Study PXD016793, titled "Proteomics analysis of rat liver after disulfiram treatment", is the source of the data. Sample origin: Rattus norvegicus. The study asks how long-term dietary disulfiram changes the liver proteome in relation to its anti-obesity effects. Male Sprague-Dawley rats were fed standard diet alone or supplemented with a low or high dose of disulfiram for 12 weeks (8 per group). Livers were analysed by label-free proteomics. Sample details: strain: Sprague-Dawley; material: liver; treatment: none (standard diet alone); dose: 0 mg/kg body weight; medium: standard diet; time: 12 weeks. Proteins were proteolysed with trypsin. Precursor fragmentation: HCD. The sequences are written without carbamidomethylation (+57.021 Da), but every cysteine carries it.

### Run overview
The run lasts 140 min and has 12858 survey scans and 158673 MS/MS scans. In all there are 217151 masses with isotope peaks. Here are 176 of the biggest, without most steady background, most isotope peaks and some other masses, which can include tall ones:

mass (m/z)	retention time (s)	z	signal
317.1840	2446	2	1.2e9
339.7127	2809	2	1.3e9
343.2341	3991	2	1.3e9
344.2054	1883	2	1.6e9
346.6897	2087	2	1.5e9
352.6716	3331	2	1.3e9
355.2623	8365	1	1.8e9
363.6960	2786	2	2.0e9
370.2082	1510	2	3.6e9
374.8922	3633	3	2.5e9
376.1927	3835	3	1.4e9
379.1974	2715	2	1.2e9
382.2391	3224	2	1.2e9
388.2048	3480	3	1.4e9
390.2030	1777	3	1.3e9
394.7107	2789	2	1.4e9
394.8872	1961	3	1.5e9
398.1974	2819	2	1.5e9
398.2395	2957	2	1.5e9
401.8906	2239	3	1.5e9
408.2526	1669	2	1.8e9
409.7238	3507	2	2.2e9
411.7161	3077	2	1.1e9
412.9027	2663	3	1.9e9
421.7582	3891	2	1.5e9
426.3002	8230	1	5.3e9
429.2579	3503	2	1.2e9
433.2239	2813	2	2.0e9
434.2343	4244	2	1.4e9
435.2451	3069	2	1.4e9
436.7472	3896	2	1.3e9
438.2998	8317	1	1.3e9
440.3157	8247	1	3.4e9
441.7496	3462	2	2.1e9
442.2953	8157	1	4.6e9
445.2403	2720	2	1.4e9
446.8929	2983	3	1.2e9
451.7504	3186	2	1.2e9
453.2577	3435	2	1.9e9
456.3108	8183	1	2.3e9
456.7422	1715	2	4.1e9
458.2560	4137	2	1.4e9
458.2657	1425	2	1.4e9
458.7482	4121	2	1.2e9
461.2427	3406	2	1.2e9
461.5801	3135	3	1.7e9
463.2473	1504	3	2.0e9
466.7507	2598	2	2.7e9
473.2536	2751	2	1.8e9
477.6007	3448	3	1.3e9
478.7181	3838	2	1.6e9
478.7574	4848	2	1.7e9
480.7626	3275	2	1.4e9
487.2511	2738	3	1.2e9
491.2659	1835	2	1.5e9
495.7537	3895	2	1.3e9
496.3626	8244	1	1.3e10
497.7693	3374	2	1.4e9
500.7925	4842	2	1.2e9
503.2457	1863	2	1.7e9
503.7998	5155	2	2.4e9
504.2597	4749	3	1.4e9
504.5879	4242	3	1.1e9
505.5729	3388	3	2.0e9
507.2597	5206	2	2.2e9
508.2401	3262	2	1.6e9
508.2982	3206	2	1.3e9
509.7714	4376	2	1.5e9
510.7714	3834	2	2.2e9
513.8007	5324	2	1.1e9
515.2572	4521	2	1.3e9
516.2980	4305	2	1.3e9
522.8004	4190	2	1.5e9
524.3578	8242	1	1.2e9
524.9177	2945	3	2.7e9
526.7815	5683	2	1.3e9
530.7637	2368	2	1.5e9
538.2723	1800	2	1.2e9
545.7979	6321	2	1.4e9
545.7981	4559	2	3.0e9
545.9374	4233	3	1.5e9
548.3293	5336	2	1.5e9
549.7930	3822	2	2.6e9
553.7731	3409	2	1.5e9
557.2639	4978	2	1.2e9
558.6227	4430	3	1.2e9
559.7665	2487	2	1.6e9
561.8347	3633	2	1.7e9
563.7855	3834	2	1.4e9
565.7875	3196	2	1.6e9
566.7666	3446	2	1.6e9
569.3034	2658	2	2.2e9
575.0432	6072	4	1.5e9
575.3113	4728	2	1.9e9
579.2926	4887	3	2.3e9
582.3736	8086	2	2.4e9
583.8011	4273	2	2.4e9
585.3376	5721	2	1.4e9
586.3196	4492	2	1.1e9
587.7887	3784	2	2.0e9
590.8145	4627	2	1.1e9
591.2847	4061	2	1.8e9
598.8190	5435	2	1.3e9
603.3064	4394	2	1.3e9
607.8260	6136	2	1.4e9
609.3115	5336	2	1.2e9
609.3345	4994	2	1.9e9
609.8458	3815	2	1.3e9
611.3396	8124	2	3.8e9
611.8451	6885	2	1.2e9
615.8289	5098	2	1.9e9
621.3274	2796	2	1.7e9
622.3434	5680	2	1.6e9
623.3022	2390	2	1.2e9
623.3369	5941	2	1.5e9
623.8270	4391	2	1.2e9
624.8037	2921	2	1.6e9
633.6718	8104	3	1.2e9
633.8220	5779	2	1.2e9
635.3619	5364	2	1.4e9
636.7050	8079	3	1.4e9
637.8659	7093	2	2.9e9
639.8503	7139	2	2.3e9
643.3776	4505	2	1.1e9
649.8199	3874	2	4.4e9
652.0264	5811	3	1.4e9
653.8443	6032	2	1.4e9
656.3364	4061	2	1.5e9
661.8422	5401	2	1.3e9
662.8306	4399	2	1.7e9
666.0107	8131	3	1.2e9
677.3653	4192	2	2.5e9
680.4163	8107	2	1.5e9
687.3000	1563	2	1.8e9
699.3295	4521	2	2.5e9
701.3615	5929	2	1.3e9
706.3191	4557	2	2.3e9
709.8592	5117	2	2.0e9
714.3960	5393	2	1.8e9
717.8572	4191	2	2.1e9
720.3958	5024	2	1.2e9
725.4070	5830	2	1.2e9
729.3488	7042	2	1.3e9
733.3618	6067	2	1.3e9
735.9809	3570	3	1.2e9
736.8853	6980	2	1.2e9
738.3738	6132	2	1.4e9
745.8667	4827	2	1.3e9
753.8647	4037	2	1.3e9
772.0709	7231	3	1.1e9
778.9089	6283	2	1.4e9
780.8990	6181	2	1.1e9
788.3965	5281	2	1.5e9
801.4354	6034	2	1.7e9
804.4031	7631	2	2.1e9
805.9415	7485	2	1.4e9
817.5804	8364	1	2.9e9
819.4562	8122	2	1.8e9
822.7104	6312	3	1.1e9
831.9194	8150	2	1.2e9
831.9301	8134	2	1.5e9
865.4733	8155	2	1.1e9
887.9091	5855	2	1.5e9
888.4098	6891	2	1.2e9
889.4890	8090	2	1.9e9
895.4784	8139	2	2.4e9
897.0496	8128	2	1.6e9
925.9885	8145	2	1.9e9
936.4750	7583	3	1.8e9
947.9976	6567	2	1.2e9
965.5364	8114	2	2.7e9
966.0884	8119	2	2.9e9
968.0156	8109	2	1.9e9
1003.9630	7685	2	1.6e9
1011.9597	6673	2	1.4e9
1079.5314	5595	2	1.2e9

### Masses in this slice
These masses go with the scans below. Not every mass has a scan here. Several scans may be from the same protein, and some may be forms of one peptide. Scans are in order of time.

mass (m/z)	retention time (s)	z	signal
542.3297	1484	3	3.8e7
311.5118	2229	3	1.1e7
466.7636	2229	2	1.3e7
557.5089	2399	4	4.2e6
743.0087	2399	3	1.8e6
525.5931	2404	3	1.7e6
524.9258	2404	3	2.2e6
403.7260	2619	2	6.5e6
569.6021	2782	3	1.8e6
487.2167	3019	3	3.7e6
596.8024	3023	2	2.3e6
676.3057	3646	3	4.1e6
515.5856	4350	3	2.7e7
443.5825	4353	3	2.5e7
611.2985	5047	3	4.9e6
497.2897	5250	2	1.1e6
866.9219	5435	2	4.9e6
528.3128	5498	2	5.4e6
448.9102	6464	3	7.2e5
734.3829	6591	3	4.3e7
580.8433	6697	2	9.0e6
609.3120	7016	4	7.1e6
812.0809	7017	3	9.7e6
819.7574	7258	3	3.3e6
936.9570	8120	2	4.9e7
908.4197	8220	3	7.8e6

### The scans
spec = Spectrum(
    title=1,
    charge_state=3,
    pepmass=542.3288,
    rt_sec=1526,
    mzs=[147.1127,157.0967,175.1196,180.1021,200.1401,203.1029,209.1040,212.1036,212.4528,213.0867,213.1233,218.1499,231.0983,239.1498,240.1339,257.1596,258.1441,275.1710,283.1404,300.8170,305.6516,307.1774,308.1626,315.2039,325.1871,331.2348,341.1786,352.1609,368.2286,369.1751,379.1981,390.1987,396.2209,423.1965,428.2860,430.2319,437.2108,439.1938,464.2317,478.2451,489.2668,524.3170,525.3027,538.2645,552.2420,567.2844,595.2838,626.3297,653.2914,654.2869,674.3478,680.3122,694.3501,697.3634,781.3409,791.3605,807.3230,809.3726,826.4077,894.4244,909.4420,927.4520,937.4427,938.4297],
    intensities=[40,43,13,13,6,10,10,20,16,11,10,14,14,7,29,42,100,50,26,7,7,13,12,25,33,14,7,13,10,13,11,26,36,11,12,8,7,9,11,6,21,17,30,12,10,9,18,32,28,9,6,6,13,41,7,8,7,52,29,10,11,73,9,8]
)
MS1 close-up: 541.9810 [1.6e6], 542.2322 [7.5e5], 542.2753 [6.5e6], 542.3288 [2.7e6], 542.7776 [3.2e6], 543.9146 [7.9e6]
Annotation: none
Best hit: unknown

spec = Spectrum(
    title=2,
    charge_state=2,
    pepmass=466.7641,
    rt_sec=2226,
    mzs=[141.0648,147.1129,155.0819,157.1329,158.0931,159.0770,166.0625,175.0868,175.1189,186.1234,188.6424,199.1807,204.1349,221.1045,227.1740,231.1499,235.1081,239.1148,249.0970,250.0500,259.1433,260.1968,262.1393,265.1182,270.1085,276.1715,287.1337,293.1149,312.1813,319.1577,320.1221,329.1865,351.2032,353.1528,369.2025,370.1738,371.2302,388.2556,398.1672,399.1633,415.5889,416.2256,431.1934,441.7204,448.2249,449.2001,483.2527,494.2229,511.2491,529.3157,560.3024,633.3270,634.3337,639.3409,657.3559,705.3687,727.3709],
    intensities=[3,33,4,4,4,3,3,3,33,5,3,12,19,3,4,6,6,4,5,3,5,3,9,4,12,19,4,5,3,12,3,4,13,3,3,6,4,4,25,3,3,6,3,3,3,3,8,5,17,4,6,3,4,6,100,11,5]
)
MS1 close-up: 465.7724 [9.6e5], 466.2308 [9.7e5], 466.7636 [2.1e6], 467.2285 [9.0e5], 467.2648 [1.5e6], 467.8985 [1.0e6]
Annotation: 147.1129 is y1, 260.1968 is y2, 388.2556 is y3, 560.3024 is y5, 657.3559 is y6, 276.1715 is b2, 371.2302 is y3-NH3, 639.3409 is y6-H2O, 259.1433 is b2-NH3, 270.1085 is int PGD, 398.1672 is int PGDQ, 511.2491 is int PGDQI
Best hit: FKPGDQIK
Posterior probability: 95%

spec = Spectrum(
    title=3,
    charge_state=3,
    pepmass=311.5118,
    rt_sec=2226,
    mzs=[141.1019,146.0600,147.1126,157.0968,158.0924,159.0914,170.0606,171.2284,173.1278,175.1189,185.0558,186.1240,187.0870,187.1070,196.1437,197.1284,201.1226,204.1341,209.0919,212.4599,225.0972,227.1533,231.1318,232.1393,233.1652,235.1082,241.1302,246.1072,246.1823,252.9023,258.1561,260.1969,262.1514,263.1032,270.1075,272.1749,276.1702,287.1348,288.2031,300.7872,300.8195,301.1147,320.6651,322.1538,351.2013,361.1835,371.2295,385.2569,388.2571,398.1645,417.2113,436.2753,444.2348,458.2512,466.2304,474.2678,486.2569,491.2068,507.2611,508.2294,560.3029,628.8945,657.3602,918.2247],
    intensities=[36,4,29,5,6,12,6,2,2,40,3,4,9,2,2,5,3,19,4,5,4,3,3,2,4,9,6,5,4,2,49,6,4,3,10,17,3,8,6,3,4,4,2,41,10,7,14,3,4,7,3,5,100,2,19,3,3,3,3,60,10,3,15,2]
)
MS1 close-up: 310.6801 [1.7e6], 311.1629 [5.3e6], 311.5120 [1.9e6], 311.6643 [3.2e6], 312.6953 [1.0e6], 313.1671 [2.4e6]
The same neutral mass as scan 2, in a different charge state and at about the same time. Shared peaks include that scan's b2, y1, y2, y3, y5 and y6.
Annotation: 147.1126 is y1, 260.1969 is y2, 388.2571 is y3, 560.3029 is y5, 657.3602 is y6, 276.1702 is b2, 371.2295 is y3-NH3, 486.2569 is y4-NH3, 320.6651 is y6-NH3²⁺
Best hit: FKPGDQIK
Posterior probability: 95%

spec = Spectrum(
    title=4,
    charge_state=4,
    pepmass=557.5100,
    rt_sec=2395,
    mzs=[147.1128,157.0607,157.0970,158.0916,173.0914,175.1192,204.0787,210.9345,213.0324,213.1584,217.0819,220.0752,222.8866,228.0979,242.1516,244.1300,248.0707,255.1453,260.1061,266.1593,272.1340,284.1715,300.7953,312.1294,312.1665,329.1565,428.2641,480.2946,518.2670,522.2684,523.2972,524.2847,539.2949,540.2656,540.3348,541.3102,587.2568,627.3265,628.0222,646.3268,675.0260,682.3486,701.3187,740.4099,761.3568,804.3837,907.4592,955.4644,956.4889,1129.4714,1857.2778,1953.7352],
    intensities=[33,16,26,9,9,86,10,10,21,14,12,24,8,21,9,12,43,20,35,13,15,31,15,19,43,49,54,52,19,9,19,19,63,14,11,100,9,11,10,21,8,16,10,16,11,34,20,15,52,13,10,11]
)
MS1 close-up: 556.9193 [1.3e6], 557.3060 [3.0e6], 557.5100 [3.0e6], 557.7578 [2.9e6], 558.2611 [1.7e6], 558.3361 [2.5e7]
Annotation: 147.1128 is y1, 284.1715 is y2, 480.2946 is y4, 682.3486 is y6, 907.4592 is y8, 804.3837 is y14²⁺, 248.0707 is b2, 266.1593 is y2-H2O, 220.0752 is a2, 260.1061 is int AGM
Best hit: SCAGMIPQHNHSPQSDPVHK
Posterior probability: 90%

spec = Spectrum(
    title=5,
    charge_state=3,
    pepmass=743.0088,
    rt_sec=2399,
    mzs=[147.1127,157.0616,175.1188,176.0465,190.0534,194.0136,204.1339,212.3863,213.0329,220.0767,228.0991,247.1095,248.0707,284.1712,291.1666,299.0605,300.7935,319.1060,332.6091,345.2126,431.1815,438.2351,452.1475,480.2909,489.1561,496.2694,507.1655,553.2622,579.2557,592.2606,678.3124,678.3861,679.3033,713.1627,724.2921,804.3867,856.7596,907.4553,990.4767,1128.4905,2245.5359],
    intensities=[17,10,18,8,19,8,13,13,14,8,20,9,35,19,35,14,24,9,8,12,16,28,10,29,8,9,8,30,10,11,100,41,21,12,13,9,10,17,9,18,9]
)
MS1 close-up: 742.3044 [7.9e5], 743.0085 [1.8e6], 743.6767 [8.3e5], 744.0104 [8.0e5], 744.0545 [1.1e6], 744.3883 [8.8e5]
The same neutral mass as scan 4, at another charge and at about the same time. The peaks in common include scan 4's b2, y1, y2, y4, y8 and y14²⁺.
Annotation: 147.1127 is y1, 284.1712 is y2, 480.2909 is y4, 907.4553 is y8, 804.3867 is y14²⁺, 990.4767 is y18²⁺, 248.0707 is b2, 319.1060 is b3, 507.1655 is b5, 489.1561 is b5-H2O, 220.0767 is a2
Best hit: SCAGMIPQHNHSPQSDPVHK
Posterior probability: 90%

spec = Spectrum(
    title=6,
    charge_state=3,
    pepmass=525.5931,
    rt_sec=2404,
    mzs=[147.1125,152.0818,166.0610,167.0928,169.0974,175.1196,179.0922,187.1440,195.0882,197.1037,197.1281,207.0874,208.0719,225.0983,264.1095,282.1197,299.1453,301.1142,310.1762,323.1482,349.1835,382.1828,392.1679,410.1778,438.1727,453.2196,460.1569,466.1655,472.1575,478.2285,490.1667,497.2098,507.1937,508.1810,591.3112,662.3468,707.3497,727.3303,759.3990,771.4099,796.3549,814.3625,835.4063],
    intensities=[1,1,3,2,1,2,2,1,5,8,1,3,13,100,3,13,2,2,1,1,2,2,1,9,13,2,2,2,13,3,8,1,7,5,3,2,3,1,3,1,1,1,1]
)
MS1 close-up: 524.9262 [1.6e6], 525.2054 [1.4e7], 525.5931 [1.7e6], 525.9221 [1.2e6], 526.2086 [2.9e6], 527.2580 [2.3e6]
Annotation: 175.1196 is y1, 349.1835 is y3, 478.2285 is y4, 591.3112 is y5, 662.3468 is y6, 759.3990 is y7, 727.3303 is b7, 814.3625 is b8, 796.3549 is b8-H2O
Best hit: NSTHTSVSPAIESSR at M+2
Posterior probability: 90%

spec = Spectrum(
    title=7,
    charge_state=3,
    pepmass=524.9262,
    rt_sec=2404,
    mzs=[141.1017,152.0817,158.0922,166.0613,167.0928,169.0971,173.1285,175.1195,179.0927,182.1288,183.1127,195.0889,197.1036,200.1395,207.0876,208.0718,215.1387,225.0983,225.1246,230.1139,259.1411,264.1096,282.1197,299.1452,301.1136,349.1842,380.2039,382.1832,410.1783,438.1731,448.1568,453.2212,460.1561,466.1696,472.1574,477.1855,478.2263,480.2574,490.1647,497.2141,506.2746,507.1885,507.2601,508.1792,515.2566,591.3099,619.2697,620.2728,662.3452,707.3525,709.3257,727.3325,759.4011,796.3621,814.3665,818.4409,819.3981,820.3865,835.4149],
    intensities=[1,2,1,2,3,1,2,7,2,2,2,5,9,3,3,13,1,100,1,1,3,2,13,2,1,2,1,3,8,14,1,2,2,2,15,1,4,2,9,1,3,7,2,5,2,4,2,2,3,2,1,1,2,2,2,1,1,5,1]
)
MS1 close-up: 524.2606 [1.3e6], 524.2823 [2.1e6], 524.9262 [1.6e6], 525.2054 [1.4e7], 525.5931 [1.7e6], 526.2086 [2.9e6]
Annotation: 175.1195 is y1, 349.1842 is y3, 478.2263 is y4, 591.3099 is y5, 662.3452 is y6, 759.4011 is y7, 380.2039 is y7²⁺, 727.3325 is b7, 814.3665 is b8, 158.0922 is y1-NH3, 709.3257 is b7-H2O, 796.3621 is b8-H2O
Best hit: NSTHTSVSPAIESSR
Posterior probability: 90%

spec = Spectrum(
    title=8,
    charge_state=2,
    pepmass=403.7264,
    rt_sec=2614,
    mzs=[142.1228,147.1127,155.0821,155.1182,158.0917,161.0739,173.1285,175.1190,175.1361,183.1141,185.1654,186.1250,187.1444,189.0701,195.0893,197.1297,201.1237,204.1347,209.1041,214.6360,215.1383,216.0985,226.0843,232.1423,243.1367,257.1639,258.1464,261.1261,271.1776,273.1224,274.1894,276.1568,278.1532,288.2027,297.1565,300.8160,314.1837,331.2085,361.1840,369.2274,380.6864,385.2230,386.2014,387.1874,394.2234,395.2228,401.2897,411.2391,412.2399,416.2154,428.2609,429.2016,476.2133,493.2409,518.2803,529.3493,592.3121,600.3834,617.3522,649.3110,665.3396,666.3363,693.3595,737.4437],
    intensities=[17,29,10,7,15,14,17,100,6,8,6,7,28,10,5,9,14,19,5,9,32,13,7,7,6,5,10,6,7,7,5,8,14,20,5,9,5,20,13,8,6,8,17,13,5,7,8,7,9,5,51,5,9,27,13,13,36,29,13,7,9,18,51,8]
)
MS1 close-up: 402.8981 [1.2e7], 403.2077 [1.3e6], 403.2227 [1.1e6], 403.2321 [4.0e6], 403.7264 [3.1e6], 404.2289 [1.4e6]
Annotation: 147.1127 is y1, 278.1532 is y2, 493.2409 is y4, 592.3121 is y5, 693.3595 is y6, 215.1383 is b2, 261.1261 is y2-NH3, 476.2133 is y4-NH3, 197.1297 is b2-H2O, 187.1444 is a2, 416.2154 is int TVSQ
Best hit: ITVSQMK
Posterior probability: 98%

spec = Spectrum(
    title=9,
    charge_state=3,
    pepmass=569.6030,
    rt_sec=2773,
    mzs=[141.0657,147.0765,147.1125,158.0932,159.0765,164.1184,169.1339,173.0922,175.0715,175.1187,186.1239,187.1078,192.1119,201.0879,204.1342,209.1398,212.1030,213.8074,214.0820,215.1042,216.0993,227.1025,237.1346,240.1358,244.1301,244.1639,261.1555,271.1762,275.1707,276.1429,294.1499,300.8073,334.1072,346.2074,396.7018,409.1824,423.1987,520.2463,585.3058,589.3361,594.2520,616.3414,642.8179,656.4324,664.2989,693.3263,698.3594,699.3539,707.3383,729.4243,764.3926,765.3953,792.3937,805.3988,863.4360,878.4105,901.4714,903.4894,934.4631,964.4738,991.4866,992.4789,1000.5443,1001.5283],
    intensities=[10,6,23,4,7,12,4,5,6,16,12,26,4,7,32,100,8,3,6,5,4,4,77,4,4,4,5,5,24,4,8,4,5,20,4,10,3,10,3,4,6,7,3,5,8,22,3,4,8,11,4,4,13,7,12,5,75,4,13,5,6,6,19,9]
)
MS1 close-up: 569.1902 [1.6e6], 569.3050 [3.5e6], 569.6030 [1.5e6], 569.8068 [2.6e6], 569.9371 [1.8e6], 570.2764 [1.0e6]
Annotation: 147.1125 is y1, 294.1499 is y2, 423.1987 is y3, 212.1030 is y3²⁺, 520.2463 is y4, 664.2989 is y6, 878.4105 is y8, 991.4866 is y9, 159.0765 is b2, 642.8179 is b14²⁺, 707.3383 is b15²⁺, 141.0657 is b2-H2O
Best hit: GTAEDGGKLDVGSPEM[Oxidation]K
Posterior probability: 90%

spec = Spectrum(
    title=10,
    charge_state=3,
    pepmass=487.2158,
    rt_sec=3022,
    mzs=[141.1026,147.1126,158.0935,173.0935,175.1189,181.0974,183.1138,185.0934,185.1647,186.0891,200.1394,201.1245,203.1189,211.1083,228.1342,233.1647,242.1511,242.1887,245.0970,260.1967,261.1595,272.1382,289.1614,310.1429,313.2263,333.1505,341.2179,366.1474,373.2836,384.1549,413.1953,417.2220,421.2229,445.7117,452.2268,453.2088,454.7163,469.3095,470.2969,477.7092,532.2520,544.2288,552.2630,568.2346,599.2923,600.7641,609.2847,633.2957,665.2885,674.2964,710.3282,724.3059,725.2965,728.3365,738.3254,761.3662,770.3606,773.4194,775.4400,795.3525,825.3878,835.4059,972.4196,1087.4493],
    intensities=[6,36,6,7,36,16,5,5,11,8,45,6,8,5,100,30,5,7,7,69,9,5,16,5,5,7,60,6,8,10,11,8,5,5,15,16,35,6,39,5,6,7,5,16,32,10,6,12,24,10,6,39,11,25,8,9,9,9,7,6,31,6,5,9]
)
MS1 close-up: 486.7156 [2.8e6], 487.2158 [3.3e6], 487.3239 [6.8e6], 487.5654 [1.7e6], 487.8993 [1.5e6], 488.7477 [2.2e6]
Annotation: 175.1189 is y1, 453.2088 is y3, 568.2346 is y4, 665.2885 is y5, 333.1505 is y5²⁺, 421.2229 is b3, 552.2630 is b4, 609.2847 is b5, 724.3059 is b6, 795.3525 is b7, 158.0935 is y1-NH3, 272.1382 is y2-H2O
Best hit: RYTMGDAPDYDR
Posterior probability: 99%
Likely interfering peptide: M[Oxidation]PEFYNR (2+, m/z 486.72): 245.0970 is b2, 289.1614 is y2, 452.2268 is y3, 599.2923 is y4, 728.3365 is y5, 825.3878 is y6

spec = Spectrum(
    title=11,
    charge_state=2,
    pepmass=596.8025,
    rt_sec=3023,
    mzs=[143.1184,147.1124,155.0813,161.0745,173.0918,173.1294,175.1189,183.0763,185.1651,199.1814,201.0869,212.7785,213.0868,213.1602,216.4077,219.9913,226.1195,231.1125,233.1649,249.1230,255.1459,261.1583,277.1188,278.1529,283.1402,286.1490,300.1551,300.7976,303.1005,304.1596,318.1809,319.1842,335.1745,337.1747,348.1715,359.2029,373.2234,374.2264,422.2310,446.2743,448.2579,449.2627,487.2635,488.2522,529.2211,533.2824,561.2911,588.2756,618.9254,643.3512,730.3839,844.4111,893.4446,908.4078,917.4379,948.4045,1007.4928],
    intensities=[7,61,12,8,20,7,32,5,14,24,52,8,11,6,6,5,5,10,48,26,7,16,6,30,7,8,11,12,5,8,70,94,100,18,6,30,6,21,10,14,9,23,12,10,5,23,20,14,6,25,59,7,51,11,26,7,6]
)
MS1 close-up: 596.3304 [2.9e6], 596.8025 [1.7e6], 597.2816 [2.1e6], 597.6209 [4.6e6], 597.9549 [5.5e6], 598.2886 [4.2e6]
Annotation: 175.1189 is y1, 359.2029 is y3, 487.2635 is y4, 643.3512 is y6, 730.3839 is y7, 893.4446 is y8, 201.0869 is b2, 300.1551 is b3, 255.1459 is y2-NH3, 488.2522 is y9-NH3²⁺, 183.0763 is b2-H2O, 173.0918 is a2
Best hit: EAVYSGVQSPR
Posterior probability: 99%

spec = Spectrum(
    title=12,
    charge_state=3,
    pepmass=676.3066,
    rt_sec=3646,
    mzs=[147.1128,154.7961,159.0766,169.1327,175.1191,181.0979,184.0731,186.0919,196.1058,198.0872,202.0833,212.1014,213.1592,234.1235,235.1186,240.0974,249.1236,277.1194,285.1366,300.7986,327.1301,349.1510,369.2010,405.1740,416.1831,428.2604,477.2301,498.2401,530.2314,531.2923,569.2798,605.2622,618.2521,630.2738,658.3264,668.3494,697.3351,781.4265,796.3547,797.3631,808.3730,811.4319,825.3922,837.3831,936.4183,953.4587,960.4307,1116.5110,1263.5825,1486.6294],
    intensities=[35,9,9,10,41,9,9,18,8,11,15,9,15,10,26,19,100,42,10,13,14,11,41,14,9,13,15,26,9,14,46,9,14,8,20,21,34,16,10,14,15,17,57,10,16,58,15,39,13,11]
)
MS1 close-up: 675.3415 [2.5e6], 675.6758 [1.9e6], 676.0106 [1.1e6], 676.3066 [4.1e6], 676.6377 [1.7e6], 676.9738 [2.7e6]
Annotation: 175.1191 is y1, 369.2010 is y3, 498.2401 is y4, 569.2798 is y5, 697.3351 is y6, 825.3922 is y7, 953.4587 is y8, 477.2301 is y8²⁺, 1116.5110 is y9, 1263.5825 is y10, 277.1194 is b2, 405.1740 is b3, 808.3730 is y7-NH3, 936.4183 is y8-NH3, 249.1236 is a2, 159.0766 is int SA, 184.0731 is int SN-H2O, 202.0833 is int SN, 349.1510 is int SNF
Best hit: FEQSASNFYQQQAEGHR
Posterior probability: 99%

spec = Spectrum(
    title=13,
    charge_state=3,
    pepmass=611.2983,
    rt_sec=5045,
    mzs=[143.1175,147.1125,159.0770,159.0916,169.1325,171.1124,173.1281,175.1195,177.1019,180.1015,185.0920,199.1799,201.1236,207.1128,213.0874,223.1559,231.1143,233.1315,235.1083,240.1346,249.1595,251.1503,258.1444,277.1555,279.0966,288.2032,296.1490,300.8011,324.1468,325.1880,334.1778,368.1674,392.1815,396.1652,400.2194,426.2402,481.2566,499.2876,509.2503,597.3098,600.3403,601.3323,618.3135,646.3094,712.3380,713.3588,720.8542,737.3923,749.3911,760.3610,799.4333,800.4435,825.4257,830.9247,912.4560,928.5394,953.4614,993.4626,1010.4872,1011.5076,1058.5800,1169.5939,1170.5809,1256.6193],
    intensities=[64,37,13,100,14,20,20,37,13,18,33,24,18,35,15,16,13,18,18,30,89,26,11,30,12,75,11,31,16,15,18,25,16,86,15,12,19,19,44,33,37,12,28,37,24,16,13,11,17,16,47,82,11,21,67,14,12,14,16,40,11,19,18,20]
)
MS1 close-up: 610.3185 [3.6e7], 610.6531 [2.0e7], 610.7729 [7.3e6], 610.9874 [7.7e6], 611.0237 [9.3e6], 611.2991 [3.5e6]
Annotation: 175.1195 is y1, 288.2032 is y2, 597.3098 is y5, 712.3380 is y6, 825.4257 is y7, 912.4560 is y8, 1169.5939 is y11, 1256.6193 is y12, 720.8542 is y14²⁺, 277.1555 is b2, 392.1815 is b3, 249.1595 is a2, 240.1346 is int GTV-H2O, 258.1444 is int GTV
Best hit: LYDPSSGTVSLDGHDIR
Posterior probability: 99%

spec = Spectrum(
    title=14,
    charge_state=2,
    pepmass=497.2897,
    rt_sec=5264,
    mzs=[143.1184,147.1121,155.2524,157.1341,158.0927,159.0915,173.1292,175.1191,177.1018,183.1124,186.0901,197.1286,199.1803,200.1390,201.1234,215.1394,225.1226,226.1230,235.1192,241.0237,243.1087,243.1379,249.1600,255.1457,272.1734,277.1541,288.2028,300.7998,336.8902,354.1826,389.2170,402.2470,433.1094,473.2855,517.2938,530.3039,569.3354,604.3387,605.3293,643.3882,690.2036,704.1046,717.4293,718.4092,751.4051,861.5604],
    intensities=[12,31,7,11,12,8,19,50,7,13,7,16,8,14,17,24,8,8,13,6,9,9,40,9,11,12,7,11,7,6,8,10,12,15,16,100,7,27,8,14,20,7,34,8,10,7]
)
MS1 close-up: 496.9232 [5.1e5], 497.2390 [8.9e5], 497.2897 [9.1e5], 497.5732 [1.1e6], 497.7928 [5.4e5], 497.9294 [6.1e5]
Annotation: 175.1191 is y1, 288.2028 is y2, 604.3387 is y5, 717.4293 is y6, 277.1541 is b2, 605.3293 is b5, 158.0927 is y1-NH3, 249.1600 is a2
Best hit: LYISQTLR
Posterior probability: 95%

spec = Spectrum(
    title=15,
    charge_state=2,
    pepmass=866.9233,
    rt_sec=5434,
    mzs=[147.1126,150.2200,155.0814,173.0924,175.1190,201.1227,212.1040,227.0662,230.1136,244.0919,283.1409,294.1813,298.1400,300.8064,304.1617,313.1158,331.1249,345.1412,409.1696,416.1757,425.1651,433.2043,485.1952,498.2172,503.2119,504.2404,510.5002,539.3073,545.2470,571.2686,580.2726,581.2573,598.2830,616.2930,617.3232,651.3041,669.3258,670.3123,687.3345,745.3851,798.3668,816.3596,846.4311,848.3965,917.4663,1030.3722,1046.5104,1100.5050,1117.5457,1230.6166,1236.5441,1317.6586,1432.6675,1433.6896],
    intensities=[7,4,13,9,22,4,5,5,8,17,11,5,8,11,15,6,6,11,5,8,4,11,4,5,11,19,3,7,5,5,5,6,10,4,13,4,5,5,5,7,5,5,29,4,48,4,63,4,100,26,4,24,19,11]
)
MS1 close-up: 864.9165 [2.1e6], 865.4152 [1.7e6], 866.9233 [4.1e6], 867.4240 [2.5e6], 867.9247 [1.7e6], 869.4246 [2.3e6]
Annotation: 175.1190 is y1, 304.1617 is y2, 433.2043 is y3, 504.2404 is y4, 617.3232 is y5, 745.3851 is y6, 846.4311 is y7, 917.4663 is y8, 1046.5104 is y9, 1117.5457 is y10, 1230.6166 is y11, 1317.6586 is y12, 173.0924 is b2, 416.1757 is b4, 503.2119 is b5, 616.2930 is b6, 687.3345 is b7, 1100.5050 is y10-NH3, 155.0814 is b2-H2O, 283.1409 is b3-H2O, 485.1952 is b5-H2O, 598.2830 is b6-H2O, 669.3258 is b7-H2O, 670.3123 is b7-NH3, 798.3668 is b8-H2O, 201.1227 is int SL, 212.1040 is int TQ-H2O, 230.1136 is int TQ, 244.0919 is int QD, 313.1158 is int QDS-H2O, 331.1249 is int QDS, 345.1412 is int TQD
Best hit: ATQDSLAEATQLAEER
Posterior probability: 99%

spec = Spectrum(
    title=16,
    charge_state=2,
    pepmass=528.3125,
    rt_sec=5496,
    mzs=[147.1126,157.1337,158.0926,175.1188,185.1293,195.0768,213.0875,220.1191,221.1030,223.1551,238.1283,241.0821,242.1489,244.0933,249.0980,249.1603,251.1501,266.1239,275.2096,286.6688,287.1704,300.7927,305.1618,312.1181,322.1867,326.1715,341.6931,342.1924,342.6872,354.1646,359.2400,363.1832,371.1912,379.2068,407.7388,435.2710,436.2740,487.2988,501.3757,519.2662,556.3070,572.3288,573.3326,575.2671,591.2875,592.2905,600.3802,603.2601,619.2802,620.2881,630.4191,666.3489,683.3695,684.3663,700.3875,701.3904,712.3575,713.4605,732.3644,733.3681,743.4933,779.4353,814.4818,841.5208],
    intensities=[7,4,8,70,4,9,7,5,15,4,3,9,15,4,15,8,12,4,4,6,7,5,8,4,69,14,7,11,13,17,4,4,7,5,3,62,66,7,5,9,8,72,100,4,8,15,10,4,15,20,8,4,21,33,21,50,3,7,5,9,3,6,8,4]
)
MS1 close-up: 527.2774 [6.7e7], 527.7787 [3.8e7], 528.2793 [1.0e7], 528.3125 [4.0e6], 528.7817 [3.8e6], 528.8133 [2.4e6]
Annotation: 175.1188 is y1, 359.2400 is y3, 487.2988 is y4, 600.3802 is y5, 713.4605 is y6, 841.5208 is y7, 158.0926 is y1-NH3
Best hit: VDQLLQLAR
Posterior probability: 90%

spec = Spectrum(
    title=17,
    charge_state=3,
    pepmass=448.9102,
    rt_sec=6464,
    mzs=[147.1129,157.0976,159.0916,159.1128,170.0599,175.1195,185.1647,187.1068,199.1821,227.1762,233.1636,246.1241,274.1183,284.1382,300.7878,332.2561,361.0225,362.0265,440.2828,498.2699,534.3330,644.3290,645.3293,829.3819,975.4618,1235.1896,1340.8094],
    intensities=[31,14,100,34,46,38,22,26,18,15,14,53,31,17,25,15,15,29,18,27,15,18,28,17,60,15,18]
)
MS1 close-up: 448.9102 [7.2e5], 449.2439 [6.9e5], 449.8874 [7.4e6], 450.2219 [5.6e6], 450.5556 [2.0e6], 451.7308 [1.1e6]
Annotation: none
Best hit: no peptide assigned

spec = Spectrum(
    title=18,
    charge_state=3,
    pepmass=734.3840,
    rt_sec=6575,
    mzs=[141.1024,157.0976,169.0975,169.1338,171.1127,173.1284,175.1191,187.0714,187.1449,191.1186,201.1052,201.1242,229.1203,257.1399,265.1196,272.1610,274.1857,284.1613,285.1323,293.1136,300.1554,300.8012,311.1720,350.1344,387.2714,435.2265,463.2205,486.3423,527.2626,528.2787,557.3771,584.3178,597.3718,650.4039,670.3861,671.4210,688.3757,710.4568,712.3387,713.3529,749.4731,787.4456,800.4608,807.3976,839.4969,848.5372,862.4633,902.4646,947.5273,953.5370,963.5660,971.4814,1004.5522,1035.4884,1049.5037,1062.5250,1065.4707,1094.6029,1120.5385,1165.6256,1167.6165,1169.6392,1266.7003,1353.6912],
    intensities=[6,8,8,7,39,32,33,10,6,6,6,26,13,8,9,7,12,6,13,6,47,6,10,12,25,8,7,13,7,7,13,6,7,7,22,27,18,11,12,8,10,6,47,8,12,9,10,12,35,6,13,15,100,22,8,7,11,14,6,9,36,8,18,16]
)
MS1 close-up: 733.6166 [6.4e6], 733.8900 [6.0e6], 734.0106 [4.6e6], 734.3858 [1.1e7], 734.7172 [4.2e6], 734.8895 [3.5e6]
Annotation: 175.1191 is y1, 688.3757 is y6, 787.4456 is y7, 902.4646 is y8, 1049.5037 is y9, 1120.5385 is y10, 597.3718 is b5, 710.4568 is b6, 839.4969 is b7, 953.5370 is b8, 584.3178 is y5-NH3
Best hit: IRVDILENQAM[Oxidation]DVSNQLAR
Posterior probability: 90%

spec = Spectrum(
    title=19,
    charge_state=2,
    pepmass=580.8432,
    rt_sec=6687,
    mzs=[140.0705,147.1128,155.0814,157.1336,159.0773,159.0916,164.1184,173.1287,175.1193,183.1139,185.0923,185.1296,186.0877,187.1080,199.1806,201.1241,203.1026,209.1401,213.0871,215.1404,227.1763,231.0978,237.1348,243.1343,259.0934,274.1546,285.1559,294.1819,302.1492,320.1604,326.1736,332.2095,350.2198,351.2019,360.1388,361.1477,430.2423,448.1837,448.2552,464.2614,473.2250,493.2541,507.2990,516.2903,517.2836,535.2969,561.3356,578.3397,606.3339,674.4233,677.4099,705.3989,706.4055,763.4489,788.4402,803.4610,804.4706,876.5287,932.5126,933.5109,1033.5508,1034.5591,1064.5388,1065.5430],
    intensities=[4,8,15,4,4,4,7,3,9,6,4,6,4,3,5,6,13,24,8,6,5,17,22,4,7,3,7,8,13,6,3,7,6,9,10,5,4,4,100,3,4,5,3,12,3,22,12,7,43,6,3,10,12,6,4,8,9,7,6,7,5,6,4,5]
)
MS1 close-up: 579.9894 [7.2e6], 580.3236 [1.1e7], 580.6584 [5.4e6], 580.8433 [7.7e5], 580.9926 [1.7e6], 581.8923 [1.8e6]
Annotation: none
Best hit: unknown
A peptide near this m/z would explain some peaks: HVIGGAAVTEEIIPGFK (3+, m/z 579.99): 147.1128 is y1, 237.1348 is b2, 294.1819 is y2, 350.2198 is b3, 351.2019 is y3, 448.2552 is y4, 464.2614 is b5, 535.2969 is b6, 561.3356 is y5, 606.3339 is b7, 674.4233 is y6, 803.4610 is y7, 932.5126 is y8, 1033.5508 is y9, 1064.5388 is b11

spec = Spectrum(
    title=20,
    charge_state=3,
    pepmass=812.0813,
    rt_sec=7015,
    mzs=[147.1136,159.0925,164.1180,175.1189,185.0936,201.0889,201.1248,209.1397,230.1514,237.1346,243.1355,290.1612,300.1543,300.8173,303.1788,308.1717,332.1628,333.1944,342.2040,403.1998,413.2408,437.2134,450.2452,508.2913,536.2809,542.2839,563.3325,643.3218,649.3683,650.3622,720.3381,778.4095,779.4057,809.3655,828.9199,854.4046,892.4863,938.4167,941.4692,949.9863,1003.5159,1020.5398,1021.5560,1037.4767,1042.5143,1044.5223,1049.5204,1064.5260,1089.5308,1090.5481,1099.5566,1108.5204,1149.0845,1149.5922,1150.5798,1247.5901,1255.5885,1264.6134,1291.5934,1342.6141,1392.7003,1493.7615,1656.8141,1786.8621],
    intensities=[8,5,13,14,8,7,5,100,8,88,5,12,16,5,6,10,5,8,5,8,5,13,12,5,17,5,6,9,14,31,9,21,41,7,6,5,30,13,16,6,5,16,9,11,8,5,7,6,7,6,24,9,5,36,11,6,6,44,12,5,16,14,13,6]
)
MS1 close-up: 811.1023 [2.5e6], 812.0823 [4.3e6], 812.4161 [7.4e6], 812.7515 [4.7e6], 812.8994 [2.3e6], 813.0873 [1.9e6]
Annotation: 175.1189 is y1, 303.1788 is y2, 450.2452 is y3, 563.3325 is y4, 650.3622 is y5, 779.4057 is y6, 892.4863 is y7, 1020.5398 is y8, 1149.5922 is y9, 1264.6134 is y10, 1392.7003 is y11, 1493.7615 is y12, 1656.8141 is y13, 828.9199 is y13²⁺, 949.9863 is y15²⁺, 1099.5566 is y18²⁺, 1149.0845 is y19²⁺, 237.1346 is b2, 308.1717 is b3, 437.2134 is b4, 536.2809 is b5, 649.3683 is b6, 778.4095 is b7, 941.4692 is b8, 1042.5143 is b9, 643.3218 is b11²⁺, 1003.5159 is y8-NH3, 1247.5901 is y10-NH3, 1090.5481 is y18-H2O²⁺, 290.1612 is b3-H2O, 209.1397 is a2, 508.2913 is a5, 201.0889 is int AE, 201.1248 is int SL, 230.1514 is int TK, 243.1355 is int LE, 300.1543 is int VAE, 342.2040 is int EVL, 413.2408 is int AEVL
Best hit: HVAEVLEYTKDEQLESLFQR
Posterior probability: 99%
Likely interfering peptide: IAPSFAVESM[Oxidation]EDALK (2+, m/z 812.40): 147.1136 is y1, 809.3655 is y7, 938.4167 is y8, 1037.4767 is y9, 1108.5204 is y10, 1255.5885 is y11, 1342.6141 is y12

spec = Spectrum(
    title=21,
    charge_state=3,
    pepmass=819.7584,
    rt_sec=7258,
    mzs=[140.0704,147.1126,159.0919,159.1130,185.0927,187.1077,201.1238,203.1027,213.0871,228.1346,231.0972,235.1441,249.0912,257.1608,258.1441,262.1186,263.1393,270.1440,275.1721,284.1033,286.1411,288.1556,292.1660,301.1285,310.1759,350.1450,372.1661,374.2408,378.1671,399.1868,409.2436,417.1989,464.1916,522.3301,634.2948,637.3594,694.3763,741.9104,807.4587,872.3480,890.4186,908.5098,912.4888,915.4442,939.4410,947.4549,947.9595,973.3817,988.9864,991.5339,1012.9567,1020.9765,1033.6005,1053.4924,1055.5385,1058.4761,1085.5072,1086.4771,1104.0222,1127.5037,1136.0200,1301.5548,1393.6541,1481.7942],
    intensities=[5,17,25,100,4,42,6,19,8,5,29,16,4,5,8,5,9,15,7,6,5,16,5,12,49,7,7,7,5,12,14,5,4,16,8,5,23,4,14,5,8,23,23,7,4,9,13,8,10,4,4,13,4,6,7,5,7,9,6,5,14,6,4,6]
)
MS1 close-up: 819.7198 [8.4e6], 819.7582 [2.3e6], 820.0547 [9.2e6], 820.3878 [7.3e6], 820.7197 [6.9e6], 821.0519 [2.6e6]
Annotation: 147.1126 is y1, 275.1721 is y2, 374.2408 is y3, 1033.6005 is y9, 1481.7942 is y13, 912.4888 is y17²⁺, 263.1393 is b2, 634.2948 is b5, 257.1608 is y2-H2O, 258.1441 is y2-NH3, 235.1441 is a2, 159.0919 is imm(W)
Best hit: VYWNAPSSAPDHVQFLATVVQK
Posterior probability: 90%

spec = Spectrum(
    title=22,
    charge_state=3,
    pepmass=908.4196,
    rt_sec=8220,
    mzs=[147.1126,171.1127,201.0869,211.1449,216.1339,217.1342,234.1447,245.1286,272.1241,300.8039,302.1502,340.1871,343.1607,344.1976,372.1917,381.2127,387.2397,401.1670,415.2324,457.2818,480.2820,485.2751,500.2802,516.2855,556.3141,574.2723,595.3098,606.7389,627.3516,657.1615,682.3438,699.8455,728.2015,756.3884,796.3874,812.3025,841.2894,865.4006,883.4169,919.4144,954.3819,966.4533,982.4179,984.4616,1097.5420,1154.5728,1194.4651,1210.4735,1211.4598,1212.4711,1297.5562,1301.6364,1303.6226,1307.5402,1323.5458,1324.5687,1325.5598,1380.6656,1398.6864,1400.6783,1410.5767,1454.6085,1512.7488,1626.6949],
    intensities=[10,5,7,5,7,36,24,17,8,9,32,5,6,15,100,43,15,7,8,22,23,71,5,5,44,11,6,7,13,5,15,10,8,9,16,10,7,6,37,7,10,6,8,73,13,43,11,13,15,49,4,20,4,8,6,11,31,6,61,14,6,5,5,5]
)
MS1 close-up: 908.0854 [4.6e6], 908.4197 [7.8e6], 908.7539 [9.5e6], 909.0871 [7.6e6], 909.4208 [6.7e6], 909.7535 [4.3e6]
Annotation: none
Best hit: unknown

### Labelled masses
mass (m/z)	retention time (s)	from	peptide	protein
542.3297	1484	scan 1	unknown	-
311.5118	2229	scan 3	FKPGDQIK	Frrs1
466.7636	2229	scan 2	FKPGDQIK	Frrs1
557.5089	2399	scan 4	SCAGMIPQHNHSPQSDPVHK	Frrs1
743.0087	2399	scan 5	SCAGMIPQHNHSPQSDPVHK	Frrs1
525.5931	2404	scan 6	NSTHTSVSPAIESSR at M+2	Zc3hav1
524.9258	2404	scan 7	NSTHTSVSPAIESSR	Zc3hav1
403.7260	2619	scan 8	ITVSQMK	Frrs1
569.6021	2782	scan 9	GTAEDGGKLDVGSPEM[Oxidation]K	Bcap31
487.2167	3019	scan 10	RYTMGDAPDYDR	Gstm4
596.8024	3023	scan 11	EAVYSGVQSPR	Zc3hav1
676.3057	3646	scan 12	FEQSASNFYQQQAEGHR	Bin2
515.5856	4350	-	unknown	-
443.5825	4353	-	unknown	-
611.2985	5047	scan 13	LYDPSSGTVSLDGHDIR	Abcb10
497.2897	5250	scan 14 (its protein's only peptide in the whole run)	LYISQTLR	Firrm (rests on one peptide)
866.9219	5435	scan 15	ATQDSLAEATQLAEER	Abcb10
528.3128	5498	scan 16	VDQLLQLAR	Abcb10
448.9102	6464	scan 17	unknown	-
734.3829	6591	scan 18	IRVDILENQAM[Oxidation]DVSNQLAR	Gstm4
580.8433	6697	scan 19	unknown	-
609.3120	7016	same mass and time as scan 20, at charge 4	HVAEVLEYTKDEQLESLFQR	Eif2s1
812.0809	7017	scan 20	HVAEVLEYTKDEQLESLFQR	Eif2s1
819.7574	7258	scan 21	VYWNAPSSAPDHVQFLATVVQK	Frrs1
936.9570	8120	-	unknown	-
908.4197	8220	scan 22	unknown	-

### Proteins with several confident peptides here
- Scans 2, 3, 4, 5, 8 and 21: 4 peptides of Ferric-chelate reductase 1 (Frrs1, A0A8I6A9S0). These scans cover residues 53-87 and 150-171 of its 614 residues.
- Scans 6, 7 and 11: 2 peptides of Zinc finger CCCH-type antiviral protein 1 (Zc3hav1, Q8K3Y6). These scans cover residues 498-508 and 548-562 of its 776 residues.
- Scans 10 and 18: 2 peptides of Glutathione S-transferase Mu 4 (Gstm4, Q5BK56). These scans cover residues 32-43 and 95-113 of its 218 residues.
- Scans 13, 15 and 16: 3 peptides of ATP-binding cassette sub-family B member 10, mitochondrial (Abcb10, Q5FVL8). These scans cover residues 307-322, 346-354 and 508-524 of its 715 residues.